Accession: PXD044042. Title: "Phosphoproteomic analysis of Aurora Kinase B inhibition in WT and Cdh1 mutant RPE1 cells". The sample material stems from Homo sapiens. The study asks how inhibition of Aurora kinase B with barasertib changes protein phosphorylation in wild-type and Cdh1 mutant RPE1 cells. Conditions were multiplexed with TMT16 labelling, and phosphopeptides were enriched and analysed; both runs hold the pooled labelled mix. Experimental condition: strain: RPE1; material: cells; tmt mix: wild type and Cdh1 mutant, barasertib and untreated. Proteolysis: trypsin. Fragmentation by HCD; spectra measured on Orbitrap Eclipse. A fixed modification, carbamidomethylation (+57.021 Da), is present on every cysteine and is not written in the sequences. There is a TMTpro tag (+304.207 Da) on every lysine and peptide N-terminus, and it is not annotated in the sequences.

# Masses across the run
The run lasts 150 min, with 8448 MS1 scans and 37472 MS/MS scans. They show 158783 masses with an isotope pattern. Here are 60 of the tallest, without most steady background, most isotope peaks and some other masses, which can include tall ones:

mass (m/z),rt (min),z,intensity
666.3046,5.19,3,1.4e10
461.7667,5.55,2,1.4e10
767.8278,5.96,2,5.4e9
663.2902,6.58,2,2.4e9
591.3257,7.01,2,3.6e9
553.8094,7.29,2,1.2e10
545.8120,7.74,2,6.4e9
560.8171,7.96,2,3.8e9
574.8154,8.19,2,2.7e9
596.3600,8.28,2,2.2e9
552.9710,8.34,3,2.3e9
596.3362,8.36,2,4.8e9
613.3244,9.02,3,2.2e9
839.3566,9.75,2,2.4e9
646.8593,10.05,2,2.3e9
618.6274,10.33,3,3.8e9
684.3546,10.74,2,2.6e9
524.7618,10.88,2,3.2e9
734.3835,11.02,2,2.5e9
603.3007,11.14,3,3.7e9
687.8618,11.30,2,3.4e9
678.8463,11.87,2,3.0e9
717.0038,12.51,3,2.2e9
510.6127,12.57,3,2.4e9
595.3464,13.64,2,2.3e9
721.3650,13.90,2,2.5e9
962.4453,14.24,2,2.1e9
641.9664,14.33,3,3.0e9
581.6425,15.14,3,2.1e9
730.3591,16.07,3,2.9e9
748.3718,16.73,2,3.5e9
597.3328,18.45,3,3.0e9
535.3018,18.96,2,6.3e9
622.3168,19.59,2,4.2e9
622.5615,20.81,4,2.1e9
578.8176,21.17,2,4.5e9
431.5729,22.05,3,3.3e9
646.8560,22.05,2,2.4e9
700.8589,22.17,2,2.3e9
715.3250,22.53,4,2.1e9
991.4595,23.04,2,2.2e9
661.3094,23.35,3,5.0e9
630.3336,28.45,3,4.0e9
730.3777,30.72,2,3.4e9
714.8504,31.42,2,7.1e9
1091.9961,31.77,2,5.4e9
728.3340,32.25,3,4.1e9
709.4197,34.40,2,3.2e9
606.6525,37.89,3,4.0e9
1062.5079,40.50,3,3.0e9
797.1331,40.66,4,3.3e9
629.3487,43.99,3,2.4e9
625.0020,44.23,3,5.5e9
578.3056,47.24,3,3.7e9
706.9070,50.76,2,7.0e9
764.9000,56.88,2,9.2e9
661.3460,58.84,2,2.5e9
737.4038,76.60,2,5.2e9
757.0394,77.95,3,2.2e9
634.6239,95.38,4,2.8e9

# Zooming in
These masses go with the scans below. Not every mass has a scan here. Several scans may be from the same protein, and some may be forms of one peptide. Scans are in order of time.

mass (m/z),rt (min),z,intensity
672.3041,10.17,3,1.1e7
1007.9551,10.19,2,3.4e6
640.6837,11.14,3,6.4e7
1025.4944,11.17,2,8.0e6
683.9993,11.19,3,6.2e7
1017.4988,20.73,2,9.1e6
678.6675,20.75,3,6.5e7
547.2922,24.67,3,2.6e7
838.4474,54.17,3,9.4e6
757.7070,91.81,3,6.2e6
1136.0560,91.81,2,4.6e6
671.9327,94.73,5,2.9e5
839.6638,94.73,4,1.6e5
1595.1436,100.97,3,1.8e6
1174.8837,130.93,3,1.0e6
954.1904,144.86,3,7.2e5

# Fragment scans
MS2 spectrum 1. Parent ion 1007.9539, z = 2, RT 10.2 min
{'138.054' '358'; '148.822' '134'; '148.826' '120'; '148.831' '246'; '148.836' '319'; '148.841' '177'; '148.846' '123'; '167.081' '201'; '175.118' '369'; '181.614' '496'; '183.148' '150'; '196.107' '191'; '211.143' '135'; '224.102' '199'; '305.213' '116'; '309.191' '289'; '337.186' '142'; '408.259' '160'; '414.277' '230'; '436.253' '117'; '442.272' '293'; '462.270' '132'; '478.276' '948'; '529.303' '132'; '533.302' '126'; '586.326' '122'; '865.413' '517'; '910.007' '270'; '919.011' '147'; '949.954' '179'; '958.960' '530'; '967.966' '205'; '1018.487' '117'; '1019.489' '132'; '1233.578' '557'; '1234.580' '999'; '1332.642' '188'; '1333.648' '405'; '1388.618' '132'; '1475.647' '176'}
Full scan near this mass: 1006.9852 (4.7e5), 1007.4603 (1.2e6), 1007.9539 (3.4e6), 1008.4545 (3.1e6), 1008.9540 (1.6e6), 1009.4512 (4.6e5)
Assigned peaks: y1 +R 175.12, y4 +GFV 478.28, y8 865.41, b1 +H 442.27, b2 +S 529.30, b3 +G 586.33, y14-H3PO4 1388.62, y15-H3PO4 1475.65, a1 414.28, precursor-H3PO4^2 958.96, tag ion 305.21
Likeliest peptide: HSGPNS(ph)ADSANDGFVR [90%]
From: Heterogeneous nuclear ribonucleoprotein F (HNRNPF, P52597)

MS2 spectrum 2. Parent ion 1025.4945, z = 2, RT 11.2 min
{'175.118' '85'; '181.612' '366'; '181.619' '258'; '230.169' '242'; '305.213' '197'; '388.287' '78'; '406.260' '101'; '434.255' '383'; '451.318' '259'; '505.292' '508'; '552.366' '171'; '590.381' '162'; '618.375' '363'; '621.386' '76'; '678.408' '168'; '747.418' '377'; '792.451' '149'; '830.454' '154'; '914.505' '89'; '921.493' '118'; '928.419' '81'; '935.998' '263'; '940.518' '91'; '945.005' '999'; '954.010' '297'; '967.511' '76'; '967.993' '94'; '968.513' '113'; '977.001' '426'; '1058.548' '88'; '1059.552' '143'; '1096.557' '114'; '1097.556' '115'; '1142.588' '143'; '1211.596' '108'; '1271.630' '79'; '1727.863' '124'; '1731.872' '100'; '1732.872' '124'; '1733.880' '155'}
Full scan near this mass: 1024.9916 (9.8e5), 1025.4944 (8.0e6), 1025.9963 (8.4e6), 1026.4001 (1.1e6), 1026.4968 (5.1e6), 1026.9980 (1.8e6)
Assigned peaks: y1 +K 451.32, y2 +T 552.37, b1 +E 434.26, b2 +A 505.29, b3 +I 618.38, b4 +E 747.42, y3-H3PO4 621.39, y4-H3PO4 678.41, y5-H3PO4 792.45, y6-H3PO4 921.49, y7-H3PO4 1058.55, b5-CH4SO 830.45, b6-CH4SO 967.51, b7-CH4SO 1096.56, a1 406.26, a3 590.38, tag ion 305.21, b7-CH4SO 13C 1097.56
Likeliest peptide: EAIEM(ox)HENGS(ph)TK [98%]
From: Protein HEG homolog 1 (HEG1, Q9ULI3)

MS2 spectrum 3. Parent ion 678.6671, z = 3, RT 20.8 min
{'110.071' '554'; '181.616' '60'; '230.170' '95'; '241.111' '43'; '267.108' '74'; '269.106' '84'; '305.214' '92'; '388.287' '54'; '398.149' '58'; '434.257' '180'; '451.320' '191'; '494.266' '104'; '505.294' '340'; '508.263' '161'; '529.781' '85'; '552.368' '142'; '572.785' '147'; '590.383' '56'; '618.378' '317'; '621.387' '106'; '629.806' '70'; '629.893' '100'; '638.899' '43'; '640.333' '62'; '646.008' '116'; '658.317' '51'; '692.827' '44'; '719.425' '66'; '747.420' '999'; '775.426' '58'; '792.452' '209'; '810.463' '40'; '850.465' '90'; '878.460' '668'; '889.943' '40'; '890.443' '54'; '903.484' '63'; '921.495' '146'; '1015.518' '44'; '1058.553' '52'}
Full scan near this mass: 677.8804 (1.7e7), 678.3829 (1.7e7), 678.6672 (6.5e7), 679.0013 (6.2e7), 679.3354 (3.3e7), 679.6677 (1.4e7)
Relative to scan 2, the neutral mass is about 15.99 Da lighter. Shared peaks include that scan's b1, b2, b3, b4, y1 and y2.
Assigned peaks: y1 +K 451.32, y2 +T 552.37, b1 +E 434.26, b2 +A 505.29, b3 +I 618.38, b4 +E 747.42, b5 +M 878.46, b6 +H 1015.52, b6^2 508.26, b7^2 +E 572.79, b8^2 +N 629.81, b9^2 +G 658.32, y3-H3PO4 621.39, y5-H3PO4 792.45, y6-H3PO4 921.50, y7-H3PO4 1058.55, y7-H3PO4^2 529.78, b10-H3PO4^2 692.83, a3 590.38, a4 719.43, a5 850.47, precursor-H3PO4^3 646.01, internal MH-CO 241.11, internal HE 267.11, internal MH 269.11, internal EMH 398.15, H immonium 110.07, tag ion 305.21
Likeliest peptide: EAIEMHENGS(ph)TK [99%]
From: Protein HEG homolog 1 (HEG1, Q9ULI3)

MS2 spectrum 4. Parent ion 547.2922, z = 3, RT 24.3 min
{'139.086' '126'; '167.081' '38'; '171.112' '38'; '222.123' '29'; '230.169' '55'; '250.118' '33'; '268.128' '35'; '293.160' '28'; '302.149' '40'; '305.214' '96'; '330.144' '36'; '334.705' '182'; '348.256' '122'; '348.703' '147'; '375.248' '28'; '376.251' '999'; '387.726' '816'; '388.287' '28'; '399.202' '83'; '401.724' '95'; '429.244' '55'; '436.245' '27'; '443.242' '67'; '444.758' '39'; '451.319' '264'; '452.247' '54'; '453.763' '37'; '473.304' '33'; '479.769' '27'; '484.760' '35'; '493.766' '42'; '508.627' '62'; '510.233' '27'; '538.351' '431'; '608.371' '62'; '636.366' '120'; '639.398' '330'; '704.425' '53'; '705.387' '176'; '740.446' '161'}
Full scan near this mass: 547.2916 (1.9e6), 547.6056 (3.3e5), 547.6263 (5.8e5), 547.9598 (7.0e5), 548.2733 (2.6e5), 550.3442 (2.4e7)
Assigned peaks: y1 +K 451.32, y2 +S 538.35, y3 +T 639.40, y4 +T 740.45, b1 +A 376.25, b2 +P 473.30, b3 +Y 636.37, y6-H3PO4^2 453.76, b4-H3PO4 705.39, a1 348.26, a3 608.37, tag ion 305.21
Likeliest peptide: APYS(ph)PTTSK [99%]
From: Deubiquitinating protein VCPIP1 (VCPIP1, Q96JH7)

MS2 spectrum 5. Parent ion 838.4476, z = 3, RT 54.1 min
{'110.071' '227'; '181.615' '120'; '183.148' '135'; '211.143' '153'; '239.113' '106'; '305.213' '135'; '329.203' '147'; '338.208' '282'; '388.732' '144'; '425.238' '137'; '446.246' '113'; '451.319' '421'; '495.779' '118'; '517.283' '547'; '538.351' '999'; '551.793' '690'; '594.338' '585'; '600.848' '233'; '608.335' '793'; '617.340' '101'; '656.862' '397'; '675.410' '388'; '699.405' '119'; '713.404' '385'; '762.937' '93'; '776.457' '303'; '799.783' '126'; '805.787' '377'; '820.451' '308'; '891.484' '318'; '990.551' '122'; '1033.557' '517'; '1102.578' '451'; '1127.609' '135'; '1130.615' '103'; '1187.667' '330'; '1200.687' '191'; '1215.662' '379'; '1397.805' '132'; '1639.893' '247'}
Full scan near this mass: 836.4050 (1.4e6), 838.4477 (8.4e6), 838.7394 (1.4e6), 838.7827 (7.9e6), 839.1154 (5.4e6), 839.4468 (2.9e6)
Assigned peaks: b11 1639.89, y6-H3PO4 675.41, y7-H3PO4 776.46, precursor-H3PO4^3 805.79, tag ion 305.21
Likeliest peptide: LSVLQDY(ph)IILPTIT(ph)IFTV [45%]; LSVLQDY(ph)IILPT(ph)ITIFTV [10%]; none of these [45%]
From: Beta-defensin 128 (DEFB128, Q7Z7B8), if the peptide is right

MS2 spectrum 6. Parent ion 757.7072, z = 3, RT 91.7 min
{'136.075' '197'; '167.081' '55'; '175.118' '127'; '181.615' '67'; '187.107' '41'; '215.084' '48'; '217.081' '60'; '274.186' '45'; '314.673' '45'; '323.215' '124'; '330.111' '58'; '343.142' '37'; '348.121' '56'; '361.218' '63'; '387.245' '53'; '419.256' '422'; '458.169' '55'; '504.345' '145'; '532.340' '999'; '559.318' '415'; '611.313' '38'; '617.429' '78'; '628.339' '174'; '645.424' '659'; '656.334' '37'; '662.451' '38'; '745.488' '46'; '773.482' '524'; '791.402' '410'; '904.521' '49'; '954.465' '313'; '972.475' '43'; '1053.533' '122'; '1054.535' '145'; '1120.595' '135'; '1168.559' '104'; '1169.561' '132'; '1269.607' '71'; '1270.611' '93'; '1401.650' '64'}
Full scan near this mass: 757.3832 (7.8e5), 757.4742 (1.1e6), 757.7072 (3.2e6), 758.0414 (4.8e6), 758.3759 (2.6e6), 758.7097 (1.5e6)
Assigned peaks: y1 +R 175.12, y2 +V 274.19, y3 +S 361.22, y5 +PT 559.32, b1 +N 419.26, b2 +L 532.34, b3 +L 645.42, b4 +Q 773.48, b5 +M 904.52, b7 +TD 1120.60, y6-H3PO4 628.34, y6-H3PO4^2 314.67, y7-H3PO4 791.40, y8-H3PO4 954.47, y9-H3PO4 1053.53, y10-H3PO4 1168.56, y11-H3PO4 1269.61, a2 504.35, a3 617.43, a4 745.49, internal SV 187.11, internal TD 217.08, internal MTD-H2O 330.11, internal MTD 348.12, Y immonium 136.08, y9-H3PO4 13C 1054.54, y10-H3PO4 13C 1169.56, y11-H3PO4 13C 1270.61
Likeliest peptide: NLLQMTDVYYS(ph)PTSVR [99%]
From: Protein HEG homolog 1 (HEG1, Q9ULI3)

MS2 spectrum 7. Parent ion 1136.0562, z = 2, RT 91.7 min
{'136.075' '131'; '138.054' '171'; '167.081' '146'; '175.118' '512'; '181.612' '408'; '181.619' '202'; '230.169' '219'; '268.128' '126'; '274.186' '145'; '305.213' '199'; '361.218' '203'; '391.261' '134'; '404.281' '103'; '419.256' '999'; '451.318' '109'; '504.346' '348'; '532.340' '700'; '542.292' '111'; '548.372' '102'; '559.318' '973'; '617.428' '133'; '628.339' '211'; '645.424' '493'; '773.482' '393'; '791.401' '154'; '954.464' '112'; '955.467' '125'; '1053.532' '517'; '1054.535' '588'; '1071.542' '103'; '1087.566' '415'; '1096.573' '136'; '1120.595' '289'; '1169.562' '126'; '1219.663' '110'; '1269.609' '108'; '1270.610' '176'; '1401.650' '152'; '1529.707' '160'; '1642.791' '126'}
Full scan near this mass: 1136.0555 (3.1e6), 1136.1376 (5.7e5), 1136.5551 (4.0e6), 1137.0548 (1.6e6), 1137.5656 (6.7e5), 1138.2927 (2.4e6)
Same neutral mass as scan 6, in a different charge state and at about the same time. Shared peaks include that scan's b2, b3, b4, b7, y1, y2, y3 and y5.
Assigned peaks: y1 +R 175.12, y2 +V 274.19, y3 +S 361.22, y5 +PT 559.32, b1 +N 419.26, b2 +L 532.34, b3 +L 645.42, b4 +Q 773.48, b7 +MTD 1120.60, b8 +V 1219.66, y5-NH3 542.29, y6-H3PO4 628.34, y7-H3PO4 791.40, y8-H3PO4 954.46, y9-H3PO4 1053.53, y11-H3PO4 1269.61, a1 391.26, a2 504.35, a3 617.43, Y immonium 136.08, tag ion 305.21, y8-H3PO4 13C 955.47, y9-H3PO4 13C 1054.54
Likeliest peptide: NLLQMTDVYYS(ph)PTSVR [99%]
From: Protein HEG homolog 1 (HEG1, Q9ULI3)

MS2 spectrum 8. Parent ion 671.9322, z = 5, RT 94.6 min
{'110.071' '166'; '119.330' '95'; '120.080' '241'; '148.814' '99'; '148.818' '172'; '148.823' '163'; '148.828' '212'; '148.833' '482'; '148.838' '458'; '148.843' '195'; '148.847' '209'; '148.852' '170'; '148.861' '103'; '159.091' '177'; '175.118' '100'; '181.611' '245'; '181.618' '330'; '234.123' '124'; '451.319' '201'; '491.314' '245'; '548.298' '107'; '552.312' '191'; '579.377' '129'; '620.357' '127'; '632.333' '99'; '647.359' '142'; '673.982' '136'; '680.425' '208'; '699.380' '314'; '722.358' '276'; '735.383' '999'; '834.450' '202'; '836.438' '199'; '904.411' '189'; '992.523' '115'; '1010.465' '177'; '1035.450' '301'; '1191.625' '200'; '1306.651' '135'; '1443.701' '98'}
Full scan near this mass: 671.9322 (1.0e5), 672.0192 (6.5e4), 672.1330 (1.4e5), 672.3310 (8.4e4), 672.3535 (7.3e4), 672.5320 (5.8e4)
Assigned peaks: y1 +R 175.12, y4 +IYT 552.31, y5 +F 699.38, y6 +H 836.44, y8 +GV 992.52, y11 +GAA 1191.63, y12 +D 1306.65, y13 +H 1443.70, y13^2 722.36, y18^2 1010.47, y18^3 673.98, b2 +SV 491.31, b3 +E 620.36, b4 +D 735.38, b5 +V 834.45, H immonium 110.07, F immonium 120.08
Likeliest peptide: SVEDVQNFLSDCTIHDGAAGVHFIYTR [99%]
From: Heterogeneous nuclear ribonucleoprotein F (HNRNPF, P52597)

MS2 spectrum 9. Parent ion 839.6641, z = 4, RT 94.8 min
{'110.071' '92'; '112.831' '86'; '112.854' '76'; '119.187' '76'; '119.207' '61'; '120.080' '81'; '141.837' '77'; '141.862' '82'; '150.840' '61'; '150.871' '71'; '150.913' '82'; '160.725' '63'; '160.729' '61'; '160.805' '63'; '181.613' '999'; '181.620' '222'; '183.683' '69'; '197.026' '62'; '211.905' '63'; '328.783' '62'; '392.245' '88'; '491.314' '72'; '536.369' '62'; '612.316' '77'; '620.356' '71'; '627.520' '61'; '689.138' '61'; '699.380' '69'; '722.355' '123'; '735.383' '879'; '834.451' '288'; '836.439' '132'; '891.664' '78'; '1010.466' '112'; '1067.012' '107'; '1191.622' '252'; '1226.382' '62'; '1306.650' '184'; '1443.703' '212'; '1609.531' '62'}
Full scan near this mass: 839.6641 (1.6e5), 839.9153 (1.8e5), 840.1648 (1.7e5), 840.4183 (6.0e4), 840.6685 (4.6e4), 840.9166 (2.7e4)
The same neutral mass as scan 8, at another charge and at about the same time. Recurring here: scan 8's b5, y5, y6, y11, y12, y13, y13^2 and y18^2.
Assigned peaks: y5 699.38, y6 +H 836.44, y11 1191.62, y12 +D 1306.65, y13 +H 1443.70, y13^2 722.36, y18^2 1010.47, y19^2 +L 1067.01, b1 +S 392.25, b2 +V 491.31, b3 +E 620.36, b4 +D 735.38, b5 +V 834.45, H immonium 110.07, F immonium 120.08
Likeliest peptide: SVEDVQNFLSDCTIHDGAAGVHFIYTR [90%]
From: Heterogeneous nuclear ribonucleoprotein F (HNRNPF, P52597)

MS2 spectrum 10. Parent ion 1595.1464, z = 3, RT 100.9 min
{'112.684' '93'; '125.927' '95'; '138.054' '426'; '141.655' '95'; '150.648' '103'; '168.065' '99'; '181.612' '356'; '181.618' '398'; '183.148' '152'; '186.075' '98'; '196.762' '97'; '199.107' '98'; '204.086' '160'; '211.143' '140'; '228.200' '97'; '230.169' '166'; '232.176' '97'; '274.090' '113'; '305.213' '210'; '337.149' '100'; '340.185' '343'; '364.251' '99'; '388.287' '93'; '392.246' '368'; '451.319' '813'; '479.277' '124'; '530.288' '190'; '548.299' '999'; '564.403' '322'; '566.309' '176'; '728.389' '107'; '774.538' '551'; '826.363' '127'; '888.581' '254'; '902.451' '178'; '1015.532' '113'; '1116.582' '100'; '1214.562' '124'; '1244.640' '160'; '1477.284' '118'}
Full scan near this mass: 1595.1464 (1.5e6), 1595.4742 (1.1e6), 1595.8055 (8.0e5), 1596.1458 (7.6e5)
Assigned peaks: y1 +K 451.32, y2 +L 564.40, y4 +PL 774.54, y5 +N 888.58, b1 +S 392.25, b2 +S 479.28, b3-H3PO4 548.30, b5-H2O 826.36, b9-H2O 1214.56, a1 364.25, internal PI-CO 183.15, internal PT 199.11, internal PI 211.14, internal PIE 340.19, tag ion 305.21
Likeliest peptide: SSS(ph)PTSSLTQPIEMPTLSSSPTEERPTVGPGQQDNPLLK picked at isotope +1 [20%]; SSSPTS(ph)SLTQPIEMPTLSSSPTEERPTVGPGQQDNPLLK picked at isotope +1 [15%]; SSSPTSS(ph)LTQPIEMPTLSSSPTEERPTVGPGQQDNPLLK picked at isotope +1 [10%]; SSSPT(ph)SSLTQPIEMPTLSSSPTEERPTVGPGQQDNPLLK picked at isotope +1 [5%]; none of these [50%]
From: Lysine-specific demethylase 3B (KDM3B, Q7LBC6), if the peptide is right

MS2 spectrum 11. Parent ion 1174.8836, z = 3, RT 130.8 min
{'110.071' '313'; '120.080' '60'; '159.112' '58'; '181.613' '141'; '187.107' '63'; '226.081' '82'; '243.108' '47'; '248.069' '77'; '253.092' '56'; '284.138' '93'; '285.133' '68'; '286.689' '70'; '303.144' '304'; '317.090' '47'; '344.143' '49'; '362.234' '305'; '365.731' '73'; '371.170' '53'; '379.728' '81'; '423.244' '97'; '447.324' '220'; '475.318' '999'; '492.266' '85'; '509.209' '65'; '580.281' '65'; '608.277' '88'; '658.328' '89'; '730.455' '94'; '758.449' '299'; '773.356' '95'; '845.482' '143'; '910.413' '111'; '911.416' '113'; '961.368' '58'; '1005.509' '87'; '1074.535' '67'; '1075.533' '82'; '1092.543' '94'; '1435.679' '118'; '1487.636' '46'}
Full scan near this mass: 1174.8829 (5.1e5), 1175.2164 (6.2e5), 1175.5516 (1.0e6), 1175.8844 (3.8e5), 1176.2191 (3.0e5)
Assigned peaks: y2 +HF 303.14, y7 658.33, y8 +D 773.36, y9 +H 910.41, b1 +G 362.23, b2 +L 475.32, b4 +PW 758.45, b5 +S 845.48, b6 +C 1005.51, b7 +S 1092.54, b10 +VED 1435.68, y2-H2O 285.13, b7-H2O 1074.54, a2 447.32, a4 730.46, internal SV-CO 159.11, internal SV 187.11, internal QN 243.11, internal SC 248.07, internal HD 253.09, internal PW 284.14, internal VED 344.14, internal PWS 371.17, H immonium 110.07, F immonium 120.08, y9 13C 911.42, b7-H2O 13C 1075.53
Likeliest peptide: GLPWSCSVEDVQNFLSDCTIHDGAAGVHF [90%]
From: Heterogeneous nuclear ribonucleoprotein F (HNRNPF, P52597)

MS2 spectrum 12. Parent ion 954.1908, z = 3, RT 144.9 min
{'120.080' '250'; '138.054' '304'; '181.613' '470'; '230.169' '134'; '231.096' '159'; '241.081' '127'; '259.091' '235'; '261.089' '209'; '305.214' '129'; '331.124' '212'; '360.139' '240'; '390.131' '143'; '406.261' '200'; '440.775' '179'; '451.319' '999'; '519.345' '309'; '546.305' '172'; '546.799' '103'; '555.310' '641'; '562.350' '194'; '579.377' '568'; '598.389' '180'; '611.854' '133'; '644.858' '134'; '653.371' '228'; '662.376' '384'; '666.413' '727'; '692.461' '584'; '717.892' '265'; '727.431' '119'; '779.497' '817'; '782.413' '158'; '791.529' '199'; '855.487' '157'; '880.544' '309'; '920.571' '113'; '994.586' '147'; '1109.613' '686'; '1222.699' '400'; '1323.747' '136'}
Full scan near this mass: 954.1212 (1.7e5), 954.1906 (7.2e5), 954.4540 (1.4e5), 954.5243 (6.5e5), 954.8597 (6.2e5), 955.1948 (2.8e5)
Assigned peaks: y1 +K 451.32, b4 782.41, b7 +DVI 1109.61, b8 +I 1222.70, F immonium 120.08, tag ion 305.21
Likeliest peptide: GFLCDVIIMVEN(deam)SIFRAHK picked at isotope +2 [45%]; PGDNDKKYTFESDK [15%]; none of these [40%]
From: Hypermethylated in cancer 2 protein (HIC2, Q96JB3), if the peptide is right

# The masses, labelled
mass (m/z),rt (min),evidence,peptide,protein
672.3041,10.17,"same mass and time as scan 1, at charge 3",HSGPNS(ph)ADSANDGFVR,HNRNPF
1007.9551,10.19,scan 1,HSGPNS(ph)ADSANDGFVR,HNRNPF
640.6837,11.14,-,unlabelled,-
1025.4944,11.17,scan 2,EAIEM(ox)HENGS(ph)TK,HEG1
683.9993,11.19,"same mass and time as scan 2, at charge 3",EAIEM(ox)HENGS(ph)TK,HEG1
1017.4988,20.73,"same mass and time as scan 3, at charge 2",EAIEMHENGS(ph)TK,HEG1
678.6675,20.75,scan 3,EAIEMHENGS(ph)TK,HEG1
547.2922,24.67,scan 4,APYS(ph)PTTSK,VCPIP1
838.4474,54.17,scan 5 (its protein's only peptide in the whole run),LSVLQDY(ph)IILPTIT(ph)IFTV (only a guess),"DEFB128, if the peptide is right (rests on one peptide)"
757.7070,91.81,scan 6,NLLQMTDVYYS(ph)PTSVR,HEG1
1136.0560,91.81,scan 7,NLLQMTDVYYS(ph)PTSVR,HEG1
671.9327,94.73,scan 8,SVEDVQNFLSDCTIHDGAAGVHFIYTR,HNRNPF
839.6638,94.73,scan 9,SVEDVQNFLSDCTIHDGAAGVHFIYTR,HNRNPF
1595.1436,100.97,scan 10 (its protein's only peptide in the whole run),SSS(ph)PTSSLTQPIEMPTLSSSPTEERPTVGPGQQDNPLLK picked at isotope +1 (only a guess),"KDM3B, if the peptide is right (rests on one peptide)"
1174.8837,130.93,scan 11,GLPWSCSVEDVQNFLSDCTIHDGAAGVHF,HNRNPF
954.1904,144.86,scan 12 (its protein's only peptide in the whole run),GFLCDVIIMVEN(deam)SIFRAHK picked at isotope +2 (only a guess),"HIC2, if the peptide is right (rests on one peptide)"

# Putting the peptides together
- Scans 1, 8, 9 and 11: 3 peptides of Heterogeneous nuclear ribonucleoprotein F (HNRNPF, P52597). These scans cover residues 17-49 and 99-114 of its 415 residues.
- Scans 2, 3, 6 and 7: 2 peptides of Protein HEG homolog 1 (HEG1, Q9ULI3). These scans cover residues 1310-1337 of its 1381 residues.